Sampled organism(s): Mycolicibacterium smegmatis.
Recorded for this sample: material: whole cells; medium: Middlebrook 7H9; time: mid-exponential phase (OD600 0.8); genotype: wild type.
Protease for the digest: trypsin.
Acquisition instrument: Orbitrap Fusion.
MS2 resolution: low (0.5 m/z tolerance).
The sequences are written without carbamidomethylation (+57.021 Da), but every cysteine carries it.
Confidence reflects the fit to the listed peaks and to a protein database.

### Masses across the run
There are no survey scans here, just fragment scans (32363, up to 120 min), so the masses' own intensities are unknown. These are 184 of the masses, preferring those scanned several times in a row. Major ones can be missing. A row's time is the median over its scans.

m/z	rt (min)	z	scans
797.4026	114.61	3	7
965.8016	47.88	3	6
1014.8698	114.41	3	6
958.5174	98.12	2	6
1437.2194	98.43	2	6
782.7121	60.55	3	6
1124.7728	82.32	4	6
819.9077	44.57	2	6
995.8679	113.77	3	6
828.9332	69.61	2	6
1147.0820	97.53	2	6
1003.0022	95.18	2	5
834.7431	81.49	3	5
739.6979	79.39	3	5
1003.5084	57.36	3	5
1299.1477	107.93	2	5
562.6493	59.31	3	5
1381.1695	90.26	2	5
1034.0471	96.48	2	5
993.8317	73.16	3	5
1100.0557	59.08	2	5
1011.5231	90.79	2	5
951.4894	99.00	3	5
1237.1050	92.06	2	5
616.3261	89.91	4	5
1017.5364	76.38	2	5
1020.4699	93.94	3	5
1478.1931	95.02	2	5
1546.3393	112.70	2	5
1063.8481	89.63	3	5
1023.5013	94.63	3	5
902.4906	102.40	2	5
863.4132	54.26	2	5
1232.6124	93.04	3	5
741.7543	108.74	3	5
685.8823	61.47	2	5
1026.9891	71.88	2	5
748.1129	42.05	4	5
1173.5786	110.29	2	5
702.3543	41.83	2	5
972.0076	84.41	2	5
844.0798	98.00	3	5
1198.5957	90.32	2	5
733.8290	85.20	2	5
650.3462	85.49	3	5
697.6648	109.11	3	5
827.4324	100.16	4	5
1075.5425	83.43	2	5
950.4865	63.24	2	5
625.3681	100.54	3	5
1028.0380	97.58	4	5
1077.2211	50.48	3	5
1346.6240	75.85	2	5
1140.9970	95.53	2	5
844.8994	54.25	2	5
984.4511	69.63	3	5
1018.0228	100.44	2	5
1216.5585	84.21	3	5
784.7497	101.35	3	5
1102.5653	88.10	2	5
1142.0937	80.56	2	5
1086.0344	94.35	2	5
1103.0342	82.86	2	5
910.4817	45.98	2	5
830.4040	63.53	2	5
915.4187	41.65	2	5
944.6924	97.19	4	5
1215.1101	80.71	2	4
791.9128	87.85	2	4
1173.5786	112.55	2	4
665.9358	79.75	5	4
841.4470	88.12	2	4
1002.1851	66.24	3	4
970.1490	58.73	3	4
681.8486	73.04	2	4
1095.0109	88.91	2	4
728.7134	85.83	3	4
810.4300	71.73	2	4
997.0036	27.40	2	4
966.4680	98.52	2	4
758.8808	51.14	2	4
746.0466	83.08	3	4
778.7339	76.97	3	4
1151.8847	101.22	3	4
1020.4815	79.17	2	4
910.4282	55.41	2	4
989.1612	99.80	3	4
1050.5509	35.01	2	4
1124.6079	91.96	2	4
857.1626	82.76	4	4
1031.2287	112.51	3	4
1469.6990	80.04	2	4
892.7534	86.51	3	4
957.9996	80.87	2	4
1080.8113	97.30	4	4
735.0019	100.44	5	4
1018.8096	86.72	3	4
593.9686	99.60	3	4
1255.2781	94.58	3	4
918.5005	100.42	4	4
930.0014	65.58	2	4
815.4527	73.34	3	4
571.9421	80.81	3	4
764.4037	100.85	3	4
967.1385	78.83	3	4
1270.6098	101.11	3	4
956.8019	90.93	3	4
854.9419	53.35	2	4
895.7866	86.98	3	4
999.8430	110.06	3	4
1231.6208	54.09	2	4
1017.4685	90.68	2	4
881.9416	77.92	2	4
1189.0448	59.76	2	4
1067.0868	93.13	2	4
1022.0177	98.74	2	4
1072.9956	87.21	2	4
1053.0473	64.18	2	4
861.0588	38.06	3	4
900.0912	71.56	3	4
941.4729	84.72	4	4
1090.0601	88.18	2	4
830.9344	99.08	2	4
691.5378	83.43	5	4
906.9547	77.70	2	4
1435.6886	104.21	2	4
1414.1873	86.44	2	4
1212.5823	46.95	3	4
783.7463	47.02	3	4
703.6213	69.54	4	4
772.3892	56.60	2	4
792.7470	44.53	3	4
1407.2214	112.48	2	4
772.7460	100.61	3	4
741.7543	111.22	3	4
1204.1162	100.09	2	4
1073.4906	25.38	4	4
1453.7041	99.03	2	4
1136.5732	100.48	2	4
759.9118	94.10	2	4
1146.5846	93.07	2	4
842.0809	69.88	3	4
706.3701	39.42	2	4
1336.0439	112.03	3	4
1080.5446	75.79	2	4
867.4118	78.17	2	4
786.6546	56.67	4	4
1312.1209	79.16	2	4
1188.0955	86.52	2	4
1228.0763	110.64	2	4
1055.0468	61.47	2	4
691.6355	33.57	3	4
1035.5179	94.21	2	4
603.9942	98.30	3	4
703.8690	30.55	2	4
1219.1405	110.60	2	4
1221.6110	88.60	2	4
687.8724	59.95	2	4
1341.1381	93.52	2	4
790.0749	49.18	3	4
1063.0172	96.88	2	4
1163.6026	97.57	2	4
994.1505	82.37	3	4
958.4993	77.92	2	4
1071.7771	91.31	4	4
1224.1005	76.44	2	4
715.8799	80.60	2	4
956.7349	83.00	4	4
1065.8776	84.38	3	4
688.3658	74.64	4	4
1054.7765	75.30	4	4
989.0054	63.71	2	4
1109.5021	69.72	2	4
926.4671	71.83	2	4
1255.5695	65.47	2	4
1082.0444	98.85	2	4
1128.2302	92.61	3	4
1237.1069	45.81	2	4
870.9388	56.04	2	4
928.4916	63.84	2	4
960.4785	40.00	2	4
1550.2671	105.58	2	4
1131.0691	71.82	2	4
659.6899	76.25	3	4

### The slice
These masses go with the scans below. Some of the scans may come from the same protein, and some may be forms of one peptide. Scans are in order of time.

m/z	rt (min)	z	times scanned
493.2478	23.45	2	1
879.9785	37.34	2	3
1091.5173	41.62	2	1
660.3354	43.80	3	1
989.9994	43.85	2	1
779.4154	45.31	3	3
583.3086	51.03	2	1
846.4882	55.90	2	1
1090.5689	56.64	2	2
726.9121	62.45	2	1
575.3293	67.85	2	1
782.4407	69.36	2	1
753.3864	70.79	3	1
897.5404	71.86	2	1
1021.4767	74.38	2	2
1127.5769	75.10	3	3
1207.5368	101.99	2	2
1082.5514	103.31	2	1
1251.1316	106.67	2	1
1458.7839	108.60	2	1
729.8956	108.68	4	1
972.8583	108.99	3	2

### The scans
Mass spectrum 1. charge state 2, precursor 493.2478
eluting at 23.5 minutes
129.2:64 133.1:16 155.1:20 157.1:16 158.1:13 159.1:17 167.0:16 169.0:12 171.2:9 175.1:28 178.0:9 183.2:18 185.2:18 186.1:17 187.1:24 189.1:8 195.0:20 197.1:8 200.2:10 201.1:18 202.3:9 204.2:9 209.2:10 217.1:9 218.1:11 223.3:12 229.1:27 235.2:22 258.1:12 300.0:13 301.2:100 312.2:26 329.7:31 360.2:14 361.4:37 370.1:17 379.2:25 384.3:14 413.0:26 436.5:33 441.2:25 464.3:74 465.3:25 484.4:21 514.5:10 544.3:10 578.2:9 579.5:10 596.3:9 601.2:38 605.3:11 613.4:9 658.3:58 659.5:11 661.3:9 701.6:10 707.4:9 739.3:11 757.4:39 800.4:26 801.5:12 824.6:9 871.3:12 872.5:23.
Annotated peaks: y1 at 175.1, y4 at 464.3, y5 at 601.2, y5++ at 301.2, y6 at 658.3, y6++ at 329.7, y7 at 757.4, y7++ at 379.2, y8 at 872.5, b2 at 229.1, y1-H2O at 157.1, a2 at 201.1, parent-H2O++ at 484.4, y4 M+1 at 465.3, y6 M+1 at 659.5
Possible sequences:
  LDVGHGTMR (prob. 99%)
Protein: Lyase (MSMEG_0212, A0QNY9)

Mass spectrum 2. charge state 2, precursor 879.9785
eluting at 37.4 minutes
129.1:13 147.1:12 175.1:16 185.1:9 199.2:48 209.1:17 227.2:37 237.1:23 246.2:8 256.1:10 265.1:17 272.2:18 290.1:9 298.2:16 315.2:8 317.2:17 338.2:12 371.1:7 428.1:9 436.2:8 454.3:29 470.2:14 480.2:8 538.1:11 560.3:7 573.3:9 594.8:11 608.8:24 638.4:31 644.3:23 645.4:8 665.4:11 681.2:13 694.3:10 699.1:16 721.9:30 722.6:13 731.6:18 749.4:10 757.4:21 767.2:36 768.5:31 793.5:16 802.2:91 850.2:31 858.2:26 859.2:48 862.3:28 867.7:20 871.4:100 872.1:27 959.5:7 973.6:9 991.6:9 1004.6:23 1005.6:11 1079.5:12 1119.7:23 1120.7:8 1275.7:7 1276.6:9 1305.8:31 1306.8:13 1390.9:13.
Annotated peaks: y1 at 147.1, y2 at 246.2, y3 at 317.2, y4 at 454.3, y8 at 768.5, y9 at 867.7, y10 at 1004.6, y11 at 1119.7, y11++ at 560.3, y13 at 1275.7, y13++ at 638.4, y14 at 1390.9, y15++ at 731.6, y16++ at 767.2, b2 at 227.2, b3 at 298.2, b10 at 991.6, b14 at 1305.8, y1-H2O at 129.1, y4-H2O at 436.2, b2-H2O at 209.1, b10-H2O at 973.6, a2 at 199.2, parent-H2O++ at 871.4, y10 M+1 at 1005.6, y11 M+1 at 1120.7, b14 M+1 at 1306.8
Possible sequences:
  LLAADGVDHVSAGVHAVK (prob. 99%)
Protein: Modulator of DNA gyrase (MSMEG_4464, A0R0P9)

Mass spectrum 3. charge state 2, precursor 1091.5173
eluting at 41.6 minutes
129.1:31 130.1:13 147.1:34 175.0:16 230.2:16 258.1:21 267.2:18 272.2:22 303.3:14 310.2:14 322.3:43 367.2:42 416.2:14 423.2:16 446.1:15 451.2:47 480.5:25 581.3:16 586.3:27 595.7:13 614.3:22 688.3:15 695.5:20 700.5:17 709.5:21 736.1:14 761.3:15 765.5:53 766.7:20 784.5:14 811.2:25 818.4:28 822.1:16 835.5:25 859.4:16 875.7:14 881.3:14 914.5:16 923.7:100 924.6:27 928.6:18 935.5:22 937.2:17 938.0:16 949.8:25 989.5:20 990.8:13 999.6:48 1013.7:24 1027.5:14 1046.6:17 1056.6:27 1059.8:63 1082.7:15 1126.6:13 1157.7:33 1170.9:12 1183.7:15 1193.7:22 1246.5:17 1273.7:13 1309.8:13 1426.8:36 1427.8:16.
Annotated peaks: y1 at 147.1, y2 at 310.2, y3 at 367.2, y4 at 480.5, y5 at 581.3, y7 at 765.5, y8 at 928.6, y9 at 999.6, y10 at 1056.6, y11 at 1193.7, b3 at 322.3, b4 at 451.2, b5 at 614.3, b6 at 761.3, b8 at 989.5, b9 at 1126.6, b10 at 1183.7, b12++ at 709.5, y1-H2O at 129.1, a4 at 423.2, a5 at 586.3, parent-H2O++ at 1082.7
Possible sequences:
  IAHEYM[Oxidation]IDHGAYPSTLGYK (prob. 99%)
Protein: Methionine aminopeptidase (map, I7FJS2)

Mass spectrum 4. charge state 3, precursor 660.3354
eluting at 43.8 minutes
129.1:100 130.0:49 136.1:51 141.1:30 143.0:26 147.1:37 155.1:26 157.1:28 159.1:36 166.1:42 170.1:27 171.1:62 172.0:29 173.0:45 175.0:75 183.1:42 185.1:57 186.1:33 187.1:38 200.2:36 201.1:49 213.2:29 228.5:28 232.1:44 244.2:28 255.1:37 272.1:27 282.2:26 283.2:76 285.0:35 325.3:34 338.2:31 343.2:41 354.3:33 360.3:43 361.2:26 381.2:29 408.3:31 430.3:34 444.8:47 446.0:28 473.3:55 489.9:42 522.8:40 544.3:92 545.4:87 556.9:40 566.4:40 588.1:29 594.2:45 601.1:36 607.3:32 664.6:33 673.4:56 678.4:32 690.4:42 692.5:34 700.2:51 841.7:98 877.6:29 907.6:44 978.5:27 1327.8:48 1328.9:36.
Annotated peaks: y1 at 175.0, y6 at 690.4, y8 at 907.6, y9++ at 522.8, y10++ at 566.4, y12 at 1327.8, y12++ at 664.6, y13++ at 700.2, y17+++ at 594.2, b2 at 200.2, b4 at 354.3, y1-H2O at 157.1, y17-H2O+++ at 588.1, y12 M+1 at 1328.9
Possible sequences:
  AQPGQVAPVSHGCPSALFR (prob. 99%)
Protein: Modulator of DNA gyrase (MSMEG_4464, A0R0P9)

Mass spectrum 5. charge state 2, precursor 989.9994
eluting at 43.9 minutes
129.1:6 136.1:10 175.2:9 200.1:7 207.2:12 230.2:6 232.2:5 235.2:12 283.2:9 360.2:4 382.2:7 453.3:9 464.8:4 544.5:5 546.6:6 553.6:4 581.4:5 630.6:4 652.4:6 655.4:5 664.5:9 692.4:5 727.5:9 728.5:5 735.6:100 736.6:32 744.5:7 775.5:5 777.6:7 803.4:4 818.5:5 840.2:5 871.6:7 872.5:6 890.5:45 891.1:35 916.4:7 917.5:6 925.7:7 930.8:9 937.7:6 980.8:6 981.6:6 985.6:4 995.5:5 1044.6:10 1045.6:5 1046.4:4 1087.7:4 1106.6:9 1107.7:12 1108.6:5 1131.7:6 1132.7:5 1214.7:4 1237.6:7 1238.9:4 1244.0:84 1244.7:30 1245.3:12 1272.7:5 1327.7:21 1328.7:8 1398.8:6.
The same neutral mass as scan 4, at another charge and at about the same time. The peaks in common include that scan's b2, y1, y12 and y12++.
Annotated peaks: y1 at 175.2, y9 at 1044.6, y10 at 1131.7, y12 at 1327.7, y12++ at 664.5, y13 at 1398.8, y17++ at 890.5, b2 at 200.1, b6 at 581.4, b7 at 652.4, b13-NH3 at 1272.7, y9 M+1 at 1045.6, y10 M+1 at 1132.7, y12 M+1 at 1328.7
Possible sequences:
  AQPGQVAPVSHGCPSALFR (prob. 90%)
Protein: Modulator of DNA gyrase (MSMEG_4464, A0R0P9)

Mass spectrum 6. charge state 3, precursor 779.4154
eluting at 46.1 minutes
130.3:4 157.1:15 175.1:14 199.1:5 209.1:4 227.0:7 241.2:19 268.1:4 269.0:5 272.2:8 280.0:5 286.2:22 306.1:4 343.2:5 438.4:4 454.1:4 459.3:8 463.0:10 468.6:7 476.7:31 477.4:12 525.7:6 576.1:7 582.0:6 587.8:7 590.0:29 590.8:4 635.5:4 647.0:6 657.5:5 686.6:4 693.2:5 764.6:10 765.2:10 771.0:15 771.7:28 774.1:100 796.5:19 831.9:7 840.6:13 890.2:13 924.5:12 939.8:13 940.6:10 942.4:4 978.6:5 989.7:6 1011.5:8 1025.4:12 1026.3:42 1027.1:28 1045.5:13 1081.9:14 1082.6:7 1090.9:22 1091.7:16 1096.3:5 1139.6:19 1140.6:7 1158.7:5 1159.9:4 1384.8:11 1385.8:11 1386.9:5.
Annotated peaks: y1 at 175.1, y5 at 459.3, y7 at 657.5, y11 at 1045.5, y12 at 1158.7, y14 at 1384.8, y14++ at 693.2, y15++ at 771.0, y21++ at 1026.3, y22++ at 1090.9, b2 at 286.2, b4 at 454.1, b8 at 796.5, b9++ at 476.7, b11++ at 590.0, b16++ at 840.6, b17++ at 890.2, b18++ at 939.8, y1-H2O at 157.1, y3-NH3 at 272.2, y4-NH3 at 343.2, y13-H2O++ at 635.5, b2-H2O at 268.1, a9 at 924.5, y14 M+1 at 1385.8
Possible sequences:
  REPAVAGDRPELTEASVVVAGGR (prob. 99%)
Protein: Electron transfer flavoprotein alpha-subunit (etfA, I7FZT6)

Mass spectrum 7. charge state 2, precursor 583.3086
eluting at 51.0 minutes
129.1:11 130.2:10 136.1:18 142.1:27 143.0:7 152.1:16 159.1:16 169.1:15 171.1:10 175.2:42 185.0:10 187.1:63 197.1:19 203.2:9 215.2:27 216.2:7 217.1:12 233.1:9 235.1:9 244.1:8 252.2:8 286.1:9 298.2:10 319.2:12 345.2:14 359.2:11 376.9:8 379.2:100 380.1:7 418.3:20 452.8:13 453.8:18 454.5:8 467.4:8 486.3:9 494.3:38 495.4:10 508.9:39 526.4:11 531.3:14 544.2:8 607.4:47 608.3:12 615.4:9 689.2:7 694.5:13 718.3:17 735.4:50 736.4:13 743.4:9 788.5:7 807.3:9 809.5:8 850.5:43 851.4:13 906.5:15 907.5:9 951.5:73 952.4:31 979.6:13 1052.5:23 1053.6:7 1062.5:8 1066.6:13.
Annotated peaks: y3 at 319.2, y4 at 418.3, y5 at 531.3, y6 at 694.5, y7 at 807.3, y9 at 979.6, y10 at 1066.6, b2 at 187.1, b4 at 359.2, y1-H2O at 129.1, y2-H2O at 244.1, b2-H2O at 169.1, b5-H2O at 454.5, a2 at 159.1, Y immonium at 136.1
Possible sequences:
  VSDGLYIVGDK (prob. 99%)
Protein: Modulator of DNA gyrase (MSMEG_4464, A0R0P9)

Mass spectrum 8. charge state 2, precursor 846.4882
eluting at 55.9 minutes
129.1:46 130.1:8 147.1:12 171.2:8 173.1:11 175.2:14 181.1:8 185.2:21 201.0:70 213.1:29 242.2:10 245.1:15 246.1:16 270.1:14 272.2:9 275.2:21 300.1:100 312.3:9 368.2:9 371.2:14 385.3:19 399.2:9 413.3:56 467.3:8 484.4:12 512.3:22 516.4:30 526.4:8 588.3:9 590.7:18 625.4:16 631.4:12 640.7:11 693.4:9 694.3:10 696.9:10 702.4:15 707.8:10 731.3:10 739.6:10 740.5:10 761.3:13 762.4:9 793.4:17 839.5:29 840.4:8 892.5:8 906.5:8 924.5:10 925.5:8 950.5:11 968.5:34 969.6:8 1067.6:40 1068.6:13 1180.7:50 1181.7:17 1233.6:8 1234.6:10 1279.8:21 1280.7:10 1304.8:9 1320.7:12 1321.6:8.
Annotated peaks: y1 at 147.1, y2 at 275.2, y5 at 516.4, y6 at 631.4, y7 at 702.4, y8 at 839.5, y9 at 968.5, y10 at 1067.6, y11 at 1180.7, y12 at 1279.8, y13++ at 696.9, b2 at 201.0, b3 at 300.1, b4 at 413.3, b5 at 512.3, b6 at 625.4, b12 at 1233.6, b13 at 1304.8, y1-H2O at 129.1, y9-H2O at 950.5, a2 at 173.1, a3 at 272.2, a4 at 385.3, a5 at 484.4, y8 M+1 at 840.4, y9 M+1 at 969.6, y10 M+1 at 1068.6, y11 M+1 at 1181.7, y12 M+1 at 1280.7
Possible sequences:
  AEVLVLVEHADGALKK (prob. 99%)
Protein: Electron transfer flavoprotein alpha-subunit (etfA, I7FZT6)

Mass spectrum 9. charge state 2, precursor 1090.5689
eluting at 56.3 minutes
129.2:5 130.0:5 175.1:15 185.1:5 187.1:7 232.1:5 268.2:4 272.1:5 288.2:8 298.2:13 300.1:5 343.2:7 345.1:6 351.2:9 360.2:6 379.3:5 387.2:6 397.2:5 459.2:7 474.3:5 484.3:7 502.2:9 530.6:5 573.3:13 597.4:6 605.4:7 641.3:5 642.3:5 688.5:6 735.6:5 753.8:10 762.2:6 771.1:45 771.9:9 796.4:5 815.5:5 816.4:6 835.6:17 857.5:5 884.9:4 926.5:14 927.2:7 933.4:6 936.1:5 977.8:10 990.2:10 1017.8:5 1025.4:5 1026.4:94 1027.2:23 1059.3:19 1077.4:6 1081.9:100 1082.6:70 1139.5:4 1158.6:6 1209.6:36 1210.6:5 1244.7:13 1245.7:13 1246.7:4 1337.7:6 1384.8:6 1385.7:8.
Relative to scan 6, this peptide measures about 156.10 Da lighter. Shared peaks include scan 6's y1, y5, y12, y14, y15++ and y21++. Shifted by that mass: that scan's b4 to 298.2 (b3 here).
Annotated peaks: y1 at 175.1, y2 at 232.1, y4 at 360.2, y5 at 459.2, y9 at 815.5, y12 at 1158.6, y14 at 1384.8, y15++ at 771.1, y20++ at 977.8, y21++ at 1026.4, b3 at 298.2, b4 at 397.2, b8 at 796.4, y3-NH3 at 272.1, y4-NH3 at 343.2, y10-H2O at 926.5, b4-H2O at 379.3, a13 at 1337.7, parent-H2O++ at 1081.9
Possible sequences:
  EPAVAGDRPELTEASVVVAGGR (prob. 99%)
Protein: Electron transfer flavoprotein alpha-subunit (etfA, I7FZT6)

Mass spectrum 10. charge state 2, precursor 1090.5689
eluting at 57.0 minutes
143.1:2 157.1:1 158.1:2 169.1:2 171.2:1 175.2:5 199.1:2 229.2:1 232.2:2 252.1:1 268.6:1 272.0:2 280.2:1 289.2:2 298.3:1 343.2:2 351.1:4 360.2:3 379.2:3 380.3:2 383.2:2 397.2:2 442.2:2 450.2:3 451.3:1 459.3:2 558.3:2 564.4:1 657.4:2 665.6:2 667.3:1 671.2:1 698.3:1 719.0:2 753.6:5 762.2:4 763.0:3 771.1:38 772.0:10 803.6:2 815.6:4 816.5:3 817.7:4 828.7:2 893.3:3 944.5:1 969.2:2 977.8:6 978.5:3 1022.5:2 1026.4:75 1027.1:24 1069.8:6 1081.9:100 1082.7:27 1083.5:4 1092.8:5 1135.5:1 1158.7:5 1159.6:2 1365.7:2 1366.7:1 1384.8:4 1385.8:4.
The same precursor as scan 9. Recurring here: that scan's y4, y5, y9, y12, y14, y15++, y20++ and y21++.
Annotated peaks: y1 at 175.2, y2 at 232.2, y3 at 289.2, y4 at 360.2, y5 at 459.3, y6 at 558.3, y9 at 815.6, y12 at 1158.7, y14 at 1384.8, y15++ at 771.1, y16++ at 828.7, y20++ at 977.8, y21++ at 1026.4, b10 at 1022.5, b13 at 1365.7, y4-NH3 at 343.2, b4-H2O at 379.2, b5-H2O at 450.2, parent-H2O++ at 1081.9, y12 M+1 at 1159.6, y14 M+1 at 1385.8
Possible sequences:
  EPAVAGDRPELTEASVVVAGGR (prob. 99%)
Protein: Electron transfer flavoprotein alpha-subunit (etfA, I7FZT6)

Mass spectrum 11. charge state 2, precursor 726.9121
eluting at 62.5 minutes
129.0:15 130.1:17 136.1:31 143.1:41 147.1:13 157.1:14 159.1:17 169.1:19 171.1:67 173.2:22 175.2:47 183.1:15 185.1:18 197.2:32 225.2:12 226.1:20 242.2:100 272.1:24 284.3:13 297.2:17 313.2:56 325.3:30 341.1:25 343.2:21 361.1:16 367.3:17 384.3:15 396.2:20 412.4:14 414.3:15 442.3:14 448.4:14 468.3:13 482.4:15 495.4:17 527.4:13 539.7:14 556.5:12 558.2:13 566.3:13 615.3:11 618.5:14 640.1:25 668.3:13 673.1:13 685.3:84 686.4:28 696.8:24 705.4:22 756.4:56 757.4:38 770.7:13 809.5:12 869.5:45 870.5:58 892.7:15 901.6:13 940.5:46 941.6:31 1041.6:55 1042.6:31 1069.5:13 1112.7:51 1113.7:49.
Annotated peaks: y1 at 175.2, y3 at 361.1, y6 at 685.3, y7 at 756.4, y8 at 869.5, y9 at 940.5, y10 at 1041.6, y11 at 1112.7, b2 at 171.1, b3 at 242.2, b4 at 341.1, b5 at 412.4, y1-H2O at 157.1, y3-H2O at 343.2, y6-NH3 at 668.3, b6-H2O at 495.4, b7-H2O at 566.3, a2 at 143.1, a4 at 313.2, a5 at 384.3, y6 M+1 at 686.4, y9 M+1 at 941.6, y10 M+1 at 1042.6
Possible sequences:
  AVAVATALAPLNGER (prob. 99%)
Protein: Modulator of DNA gyrase (MSMEG_4464, A0R0P9)

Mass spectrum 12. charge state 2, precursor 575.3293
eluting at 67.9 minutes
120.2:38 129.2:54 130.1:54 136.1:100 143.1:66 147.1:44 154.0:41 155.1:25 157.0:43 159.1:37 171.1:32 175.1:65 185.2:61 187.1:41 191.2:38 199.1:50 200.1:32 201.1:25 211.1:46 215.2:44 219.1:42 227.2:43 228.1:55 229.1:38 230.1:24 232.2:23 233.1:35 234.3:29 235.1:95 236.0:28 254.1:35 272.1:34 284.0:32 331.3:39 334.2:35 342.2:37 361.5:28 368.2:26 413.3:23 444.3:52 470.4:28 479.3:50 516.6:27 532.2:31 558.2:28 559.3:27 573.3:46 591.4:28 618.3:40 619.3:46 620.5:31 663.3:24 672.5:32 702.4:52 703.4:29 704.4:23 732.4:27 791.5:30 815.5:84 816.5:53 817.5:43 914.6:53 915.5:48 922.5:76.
Annotated peaks: y1 at 147.1, y3 at 331.3, y4 at 444.3, y6 at 672.5, y8 at 922.5, b2 at 228.1, b5 at 591.4, b2-NH3 at 211.1, Y immonium at 136.1
Possible sequences:
  VQSYLDLAIK (prob. 95%)
Protein: Aldehyde dehydrogenase (NAD) family protein (MSMEG_5859, A0R4J8)

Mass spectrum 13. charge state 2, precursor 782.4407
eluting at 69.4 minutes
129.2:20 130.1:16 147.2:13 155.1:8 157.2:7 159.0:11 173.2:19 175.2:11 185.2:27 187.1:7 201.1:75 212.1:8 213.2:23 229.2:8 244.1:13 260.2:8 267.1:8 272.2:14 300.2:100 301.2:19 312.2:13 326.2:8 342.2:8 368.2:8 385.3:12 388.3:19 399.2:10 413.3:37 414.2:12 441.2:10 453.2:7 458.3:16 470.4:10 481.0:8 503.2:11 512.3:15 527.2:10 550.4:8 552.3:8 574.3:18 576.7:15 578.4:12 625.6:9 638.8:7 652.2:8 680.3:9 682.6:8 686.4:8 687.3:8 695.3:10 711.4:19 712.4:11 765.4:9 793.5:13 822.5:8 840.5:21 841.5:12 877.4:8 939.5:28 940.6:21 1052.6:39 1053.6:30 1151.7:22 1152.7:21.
Relative to scan 8, this peptide measures about 128.10 Da lighter. The peaks in common include that scan's b2, b3, b4, b5 and y1. Moved by the same mass: scan 8's y5 to 388.3 (y4 here), y6 to 503.2 (y5 here), y7 to 574.3 (y6 here), y8 to 711.4 (y7 here), y9 to 840.5 (y8 here).
Annotated peaks: y1 at 147.2, y2 at 260.2, y4 at 388.3, y5 at 503.2, y6 at 574.3, y7 at 711.4, y8 at 840.5, y9 at 939.5, y9++ at 470.4, y10 at 1052.6, y11 at 1151.7, y13++ at 682.6, b2 at 201.1, b3 at 300.2, b4 at 413.3, b5 at 512.3, y1-H2O at 129.2, y8-H2O at 822.5, a2 at 173.2, a3 at 272.2, a4 at 385.3, b4 M+1 at 414.2, y7 M+1 at 712.4, y8 M+1 at 841.5, y9 M+1 at 940.6, y10 M+1 at 1053.6
Possible sequences:
  AEVLVLVEHADGALK (prob. 99%)
Protein: Electron transfer flavoprotein alpha-subunit (etfA, I7FZT6)

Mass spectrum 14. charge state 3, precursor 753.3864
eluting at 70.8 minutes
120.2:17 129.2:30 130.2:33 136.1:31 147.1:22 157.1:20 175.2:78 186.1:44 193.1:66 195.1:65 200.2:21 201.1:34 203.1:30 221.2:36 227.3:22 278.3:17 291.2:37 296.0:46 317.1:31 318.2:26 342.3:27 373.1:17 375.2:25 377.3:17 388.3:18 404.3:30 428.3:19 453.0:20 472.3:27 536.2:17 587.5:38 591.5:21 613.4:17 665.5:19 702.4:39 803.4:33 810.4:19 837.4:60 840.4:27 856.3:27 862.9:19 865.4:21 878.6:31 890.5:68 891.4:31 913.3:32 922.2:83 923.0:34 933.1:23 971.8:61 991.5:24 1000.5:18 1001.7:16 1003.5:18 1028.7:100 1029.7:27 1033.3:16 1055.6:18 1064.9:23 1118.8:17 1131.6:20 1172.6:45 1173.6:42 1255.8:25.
Annotated peaks: y1 at 175.2, y4 at 472.3, y5 at 587.5, y6 at 702.4, y7 at 803.4, y8 at 890.5, y9 at 1003.5, y16++ at 878.6, y17++ at 922.2, y18++ at 971.8, y19++ at 1028.7, b2 at 203.1, b3 at 317.1, y1-H2O at 157.1, y3-NH3 at 342.3, y8 M+1 at 891.4
Possible sequences:
  MANVSLRPAAEDLSTDDLIAR (prob. 99%)
Protein: Modulator of DNA gyrase (MSMEG_4464, A0R0P9)

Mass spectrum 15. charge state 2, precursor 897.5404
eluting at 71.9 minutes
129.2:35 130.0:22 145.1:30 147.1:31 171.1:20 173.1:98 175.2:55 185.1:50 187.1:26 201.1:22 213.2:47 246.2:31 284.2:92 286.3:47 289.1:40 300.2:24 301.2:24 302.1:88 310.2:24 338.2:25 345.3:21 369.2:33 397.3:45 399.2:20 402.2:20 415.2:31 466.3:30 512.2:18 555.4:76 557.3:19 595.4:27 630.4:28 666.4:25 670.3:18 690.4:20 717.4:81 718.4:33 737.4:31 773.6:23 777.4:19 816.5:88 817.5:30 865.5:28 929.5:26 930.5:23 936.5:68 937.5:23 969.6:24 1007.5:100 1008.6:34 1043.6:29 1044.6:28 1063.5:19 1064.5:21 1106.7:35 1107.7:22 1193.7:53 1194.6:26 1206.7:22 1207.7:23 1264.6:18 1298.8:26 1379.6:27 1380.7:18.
Annotated peaks: y1 at 147.1, y2 at 246.2, y3 at 345.3, y5 at 555.4, y6 at 670.3, y9 at 969.6, y12 at 1298.8, b2 at 213.2, b3 at 284.2, b4 at 397.3, y1-H2O at 129.2, y13-H2O++ at 690.4, b11-H2O at 1106.7, a2 at 185.1
Possible sequences:
  LVALVDTLGNKDPIVVK (prob. 99%)
Protein: 3-hydroxybutyryl-CoA dehydrogenase (MSMEG_4115, A0QZQ9)

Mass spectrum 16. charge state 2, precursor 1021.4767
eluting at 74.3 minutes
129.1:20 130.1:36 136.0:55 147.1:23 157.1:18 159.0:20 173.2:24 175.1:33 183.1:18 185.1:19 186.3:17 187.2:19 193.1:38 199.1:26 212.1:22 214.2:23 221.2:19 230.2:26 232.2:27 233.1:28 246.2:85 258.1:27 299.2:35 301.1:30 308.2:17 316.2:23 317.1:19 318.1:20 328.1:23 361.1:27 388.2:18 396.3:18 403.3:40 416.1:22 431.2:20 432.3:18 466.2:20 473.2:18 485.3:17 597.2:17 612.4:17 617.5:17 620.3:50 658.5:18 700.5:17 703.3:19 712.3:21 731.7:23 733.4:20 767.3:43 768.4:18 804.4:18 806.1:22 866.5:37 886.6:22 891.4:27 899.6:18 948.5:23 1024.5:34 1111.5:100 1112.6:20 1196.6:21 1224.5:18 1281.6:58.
Annotated peaks: y1 at 175.1, y2 at 246.2, y3 at 361.1, y6 at 620.3, y7 at 767.3, y8 at 866.5, y10 at 1024.5, y11 at 1111.5, y12 at 1224.5, y13 at 1281.6, b2 at 185.1, b3 at 299.2, a5 at 473.2, a7 at 733.4, a2 or y1-H2O at 157.1, Y immonium at 136.0, y7 M+1 at 768.4, y11 M+1 at 1112.6
Possible sequences:
  IANDSPYGLSGTVFSGDDAR (prob. 99%)
Protein: Aldehyde dehydrogenase (NAD) family protein (MSMEG_5859, A0R4J8)

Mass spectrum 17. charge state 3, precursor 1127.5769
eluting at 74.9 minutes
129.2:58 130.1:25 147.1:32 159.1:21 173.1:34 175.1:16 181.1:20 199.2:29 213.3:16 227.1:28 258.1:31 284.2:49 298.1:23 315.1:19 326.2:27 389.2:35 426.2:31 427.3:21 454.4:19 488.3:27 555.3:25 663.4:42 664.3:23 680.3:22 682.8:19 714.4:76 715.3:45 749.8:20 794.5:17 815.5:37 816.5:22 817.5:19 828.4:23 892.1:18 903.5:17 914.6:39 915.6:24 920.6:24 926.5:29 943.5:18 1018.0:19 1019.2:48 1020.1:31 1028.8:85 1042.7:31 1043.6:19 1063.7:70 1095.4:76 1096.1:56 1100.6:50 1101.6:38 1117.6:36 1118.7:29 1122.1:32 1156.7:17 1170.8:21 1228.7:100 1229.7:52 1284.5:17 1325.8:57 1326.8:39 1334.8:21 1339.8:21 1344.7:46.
Annotated peaks: y1 at 147.1, y3 at 389.2, y4 at 488.3, y6 at 714.4, y7 at 815.5, y8 at 943.5, y9 at 1042.7, b3 at 298.1, b4 at 454.4, b6 at 680.3, b8 at 914.6, b9 at 1100.6, b15++ at 892.1, b16++ at 920.6, y1-H2O at 129.2, y8-NH3 at 926.5, a2 at 173.1, y18++ or b18++ at 1028.8, y10 or b10 at 1228.7, y11 or b11 at 1325.8, W immonium at 159.1, y6 M+1 at 715.3, y7 M+1 at 816.5, b8 M+1 at 915.6, y9 M+1 at 1043.6, b9 M+1 at 1101.6
Possible sequences:
  SIPRPEYAWKPTVQEGSEPWVQTPEVIEK (prob. 99%)
Protein: Methionine aminopeptidase (map, I7FJS2)

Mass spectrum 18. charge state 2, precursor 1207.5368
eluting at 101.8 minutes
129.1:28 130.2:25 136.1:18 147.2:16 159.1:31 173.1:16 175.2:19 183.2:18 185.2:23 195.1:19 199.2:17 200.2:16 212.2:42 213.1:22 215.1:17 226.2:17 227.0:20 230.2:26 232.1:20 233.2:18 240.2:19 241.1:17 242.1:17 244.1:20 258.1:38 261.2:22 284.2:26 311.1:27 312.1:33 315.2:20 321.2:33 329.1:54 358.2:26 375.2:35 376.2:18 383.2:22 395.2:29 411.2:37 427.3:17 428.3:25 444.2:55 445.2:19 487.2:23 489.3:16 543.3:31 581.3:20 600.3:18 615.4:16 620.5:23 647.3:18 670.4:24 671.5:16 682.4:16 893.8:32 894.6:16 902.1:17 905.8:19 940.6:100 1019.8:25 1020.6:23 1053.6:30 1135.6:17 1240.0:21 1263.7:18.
Annotated peaks: y3 at 375.2, b9 at 1053.6, y2-H2O at 244.1, y3-NH3 at 358.2, y4-H2O at 428.3, y5-H2O at 543.3, b2-H2O at 185.2, y1 or a2 at 175.2
Possible sequences:
  DSETCAELFDESDAAVLDAISR (prob. 45%)
  GANSFGPPSISTEDWNATWYGR with an M+1 precursor (prob. 20%)
Different peptides fit this precursor.
Protein: Phosphoenolpyruvate synthase (MSMEG_3934, A0QZ84), if the peptide is right

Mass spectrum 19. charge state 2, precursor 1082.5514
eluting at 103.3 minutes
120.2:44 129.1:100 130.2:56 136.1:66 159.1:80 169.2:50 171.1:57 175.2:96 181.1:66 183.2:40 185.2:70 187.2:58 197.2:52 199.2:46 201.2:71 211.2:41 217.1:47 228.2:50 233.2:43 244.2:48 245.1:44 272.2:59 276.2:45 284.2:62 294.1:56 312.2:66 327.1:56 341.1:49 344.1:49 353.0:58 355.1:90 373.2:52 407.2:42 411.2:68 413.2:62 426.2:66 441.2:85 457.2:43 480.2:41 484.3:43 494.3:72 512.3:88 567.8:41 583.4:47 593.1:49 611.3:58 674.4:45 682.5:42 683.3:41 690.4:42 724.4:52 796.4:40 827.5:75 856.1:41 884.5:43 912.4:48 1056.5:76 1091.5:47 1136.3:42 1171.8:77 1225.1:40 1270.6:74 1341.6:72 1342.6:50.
Annotated peaks: y1 at 175.2, y3 at 407.2, y7 at 827.5, y10 at 1056.5, y12 at 1270.6, y13 at 1341.6, b4 at 411.2, b7 at 724.4, a2 at 185.2, F immonium at 120.2, y13 M+1 at 1342.6
Possible sequences:
  VLPTLEAVAVDSAAGSFETMR (prob. 99%)
Protein: Modulator of DNA gyrase (MSMEG_4464, A0R0P9)

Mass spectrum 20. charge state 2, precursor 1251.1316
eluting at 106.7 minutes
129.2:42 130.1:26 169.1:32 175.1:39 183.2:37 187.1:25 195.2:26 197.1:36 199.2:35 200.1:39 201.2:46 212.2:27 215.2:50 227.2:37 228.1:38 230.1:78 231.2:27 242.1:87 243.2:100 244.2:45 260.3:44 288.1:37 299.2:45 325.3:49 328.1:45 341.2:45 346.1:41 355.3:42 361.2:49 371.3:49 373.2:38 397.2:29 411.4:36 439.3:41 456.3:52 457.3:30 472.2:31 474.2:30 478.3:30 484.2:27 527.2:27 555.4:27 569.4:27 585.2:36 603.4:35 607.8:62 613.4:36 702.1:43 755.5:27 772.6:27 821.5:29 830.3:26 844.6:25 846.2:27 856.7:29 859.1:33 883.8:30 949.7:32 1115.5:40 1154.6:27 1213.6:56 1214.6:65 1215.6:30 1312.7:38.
Annotated peaks: y3 at 361.2, y4 at 474.2, y8 at 844.6, b2 at 288.1, b10 at 1213.6, b11 at 1312.7, y2-H2O at 242.1, y5-H2O at 569.4, b3-H2O at 341.2, y2 or a2 at 260.3
Possible sequences:
  WTAQFEHTLVVTEDGAEILTQL (prob. 90%)
Protein: Methionine aminopeptidase (map, I7FJS2)

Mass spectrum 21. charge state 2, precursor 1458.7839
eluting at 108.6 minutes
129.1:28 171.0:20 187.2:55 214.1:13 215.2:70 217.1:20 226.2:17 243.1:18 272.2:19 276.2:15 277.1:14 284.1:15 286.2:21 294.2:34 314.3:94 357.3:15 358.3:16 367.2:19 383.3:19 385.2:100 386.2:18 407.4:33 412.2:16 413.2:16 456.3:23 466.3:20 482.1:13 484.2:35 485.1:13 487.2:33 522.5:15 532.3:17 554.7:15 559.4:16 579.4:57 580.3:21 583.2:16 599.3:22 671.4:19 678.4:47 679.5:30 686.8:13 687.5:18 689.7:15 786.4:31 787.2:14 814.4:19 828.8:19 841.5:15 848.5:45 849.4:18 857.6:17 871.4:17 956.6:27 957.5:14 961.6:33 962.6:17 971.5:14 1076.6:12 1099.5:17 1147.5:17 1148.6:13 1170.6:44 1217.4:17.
Annotated peaks: y2 at 294.2, y3 at 407.4, y4 at 522.5, y5 at 579.4, y6 at 678.4, y8 at 848.5, y9 at 961.6, y10 at 1076.6, y22++ at 1217.4, b2 at 215.2, b3 at 314.3, b4 at 385.2, b5 at 484.2, b8 at 841.5, b10 at 1099.5, b11 at 1170.6, y1-H2O at 129.1, y2-H2O at 276.2, b4-H2O at 367.2, b5-H2O at 466.3, a2 at 187.2, a3 at 286.2, a4 at 357.3, b4 M+1 at 386.2, b5 M+1 at 485.1, y5 M+1 at 580.3, y8 M+1 at 849.4, y9 M+1 at 962.6
Possible sequences:
  TIVAVNKDEEAPIFEIADLGIVGDLFK (prob. 99%)
Protein: Electron transfer flavoprotein alpha-subunit (etfA, I7FZT6)

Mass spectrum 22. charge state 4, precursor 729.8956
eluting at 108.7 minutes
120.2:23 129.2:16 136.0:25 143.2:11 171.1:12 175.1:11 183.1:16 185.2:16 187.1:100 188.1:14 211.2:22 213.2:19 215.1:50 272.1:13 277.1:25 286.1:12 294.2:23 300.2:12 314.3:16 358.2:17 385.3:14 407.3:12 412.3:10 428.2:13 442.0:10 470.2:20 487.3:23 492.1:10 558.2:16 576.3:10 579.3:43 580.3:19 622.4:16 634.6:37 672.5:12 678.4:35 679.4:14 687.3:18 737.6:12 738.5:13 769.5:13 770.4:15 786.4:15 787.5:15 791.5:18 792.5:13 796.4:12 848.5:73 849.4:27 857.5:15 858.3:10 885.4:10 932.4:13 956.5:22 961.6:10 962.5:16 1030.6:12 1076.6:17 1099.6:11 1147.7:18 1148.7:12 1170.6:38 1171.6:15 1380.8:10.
Same neutral mass as scan 21, in a different charge state and at about the same time. The peaks in common include that scan's b11, y2, y3, y5, y6, y8, y9 and y10.
Annotated peaks: y2 at 294.2, y3 at 407.3, y5 at 579.3, y6 at 678.4, y7 at 791.5, y8 at 848.5, y9 at 961.6, y10 at 1076.6, y11 at 1147.7, b2 at 215.1, b3 at 314.3, b4 at 385.3, b10 at 1099.6, b11 at 1170.6, b12++ at 634.6, b13 at 1380.8, b16++ at 885.4, y1-H2O at 129.2, a2 at 187.1, F immonium at 120.2, y6 M+1 at 679.4, y8 M+1 at 849.4, y11 M+1 at 1148.7, b11 M+1 at 1171.6
Possible sequences:
  TIVAVNKDEEAPIFEIADLGIVGDLFK (prob. 99%)
Protein: Electron transfer flavoprotein alpha-subunit (etfA, I7FZT6)

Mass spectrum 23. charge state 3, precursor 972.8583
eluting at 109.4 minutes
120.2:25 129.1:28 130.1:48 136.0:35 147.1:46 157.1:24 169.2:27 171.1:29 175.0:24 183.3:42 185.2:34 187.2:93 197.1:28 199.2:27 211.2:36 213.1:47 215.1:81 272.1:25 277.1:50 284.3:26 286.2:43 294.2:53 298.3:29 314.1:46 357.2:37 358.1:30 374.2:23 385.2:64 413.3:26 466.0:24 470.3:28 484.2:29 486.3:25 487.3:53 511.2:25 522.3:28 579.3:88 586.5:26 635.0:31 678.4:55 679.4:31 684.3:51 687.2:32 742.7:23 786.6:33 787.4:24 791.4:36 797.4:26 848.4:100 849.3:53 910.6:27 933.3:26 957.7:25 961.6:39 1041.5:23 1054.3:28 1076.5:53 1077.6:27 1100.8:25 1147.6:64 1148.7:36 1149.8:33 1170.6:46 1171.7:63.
Same neutral mass as scan 21, in a different charge state. The peaks in common include that scan's b11, y2, y4, y5, y6, y8, y9 and y10.
Annotated peaks: y1 at 147.1, y2 at 294.2, y4 at 522.3, y5 at 579.3, y6 at 678.4, y7 at 791.4, y8 at 848.4, y9 at 961.6, y10 at 1076.5, y11 at 1147.6, b2 at 215.1, b3 at 314.1, b4 at 385.2, b5 at 484.2, b11 at 1170.6, y1-H2O at 129.1, b2-H2O at 197.1, a2 at 187.2, a3 at 286.2, y6 M+1 at 679.4, y8 M+1 at 849.3, y10 M+1 at 1077.6, y11 M+1 at 1148.7
Possible sequences:
  TIVAVNKDEEAPIFEIADLGIVGDLFK (prob. 99%)
Protein: Electron transfer flavoprotein alpha-subunit (etfA, I7FZT6)

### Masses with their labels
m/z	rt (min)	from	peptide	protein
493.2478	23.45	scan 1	LDVGHGTMR	Lyase (A0QNY9)
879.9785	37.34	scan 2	LLAADGVDHVSAGVHAVK	Modulator of DNA gyrase (A0R0P9)
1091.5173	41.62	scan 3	IAHEYM[Oxidation]IDHGAYPSTLGYK	map
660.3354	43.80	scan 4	AQPGQVAPVSHGCPSALFR	Modulator of DNA gyrase (A0R0P9)
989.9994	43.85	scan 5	AQPGQVAPVSHGCPSALFR	Modulator of DNA gyrase (A0R0P9)
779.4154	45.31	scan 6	REPAVAGDRPELTEASVVVAGGR	etfA
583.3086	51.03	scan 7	VSDGLYIVGDK	Modulator of DNA gyrase (A0R0P9)
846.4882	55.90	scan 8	AEVLVLVEHADGALKK	etfA
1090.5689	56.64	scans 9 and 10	EPAVAGDRPELTEASVVVAGGR	etfA
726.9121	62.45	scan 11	AVAVATALAPLNGER	Modulator of DNA gyrase (A0R0P9)
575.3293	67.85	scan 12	VQSYLDLAIK	Aldehyde dehydrogenase (NAD) family protein (A0R4J8)
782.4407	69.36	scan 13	AEVLVLVEHADGALK	etfA
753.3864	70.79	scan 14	MANVSLRPAAEDLSTDDLIAR	Modulator of DNA gyrase (A0R0P9)
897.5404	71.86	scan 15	LVALVDTLGNKDPIVVK	3-hydroxybutyryl-CoA dehydrogenase (A0QZQ9)
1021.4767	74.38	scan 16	IANDSPYGLSGTVFSGDDAR	Aldehyde dehydrogenase (NAD) family protein (A0R4J8)
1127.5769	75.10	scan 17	SIPRPEYAWKPTVQEGSEPWVQTPEVIEK	map
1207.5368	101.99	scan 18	DSETCAELFDESDAAVLDAISR (only a guess)	Phosphoenolpyruvate synthase (A0QZ84), if the peptide is right
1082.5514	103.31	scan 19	VLPTLEAVAVDSAAGSFETMR	Modulator of DNA gyrase (A0R0P9)
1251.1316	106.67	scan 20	WTAQFEHTLVVTEDGAEILTQL	map
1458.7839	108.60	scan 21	TIVAVNKDEEAPIFEIADLGIVGDLFK	etfA
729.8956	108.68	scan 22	TIVAVNKDEEAPIFEIADLGIVGDLFK	etfA
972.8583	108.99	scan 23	TIVAVNKDEEAPIFEIADLGIVGDLFK	etfA

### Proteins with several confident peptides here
- Scans 2, 4, 5, 7, 11, 14 and 19: 6 peptides of Modulator of DNA gyrase (MSMEG_4464, A0R0P9). These scans cover residues 95-109, 150-167, 187-207, 377-408 and 474-492 of its 505 residues.
- Scans 3, 17 and 20: 3 peptides of Methionine aminopeptidase (map, I7FJS2). These scans cover residues 21-49, 80-98 and 264-285 of its 285 residues.
- Scans 6, 8, 9, 10, 13, 21, 22 and 23: 5 peptides of Electron transfer flavoprotein alpha-subunit (etfA, I7FZT6). These scans cover residues 2-17, 184-206 and 278-304 of its 318 residues.
- Scans 12 and 16: 2 peptides of Aldehyde dehydrogenase (NAD) family protein (MSMEG_5859, A0R4J8). These scans cover residues 344-353 and 412-431 of its 489 residues.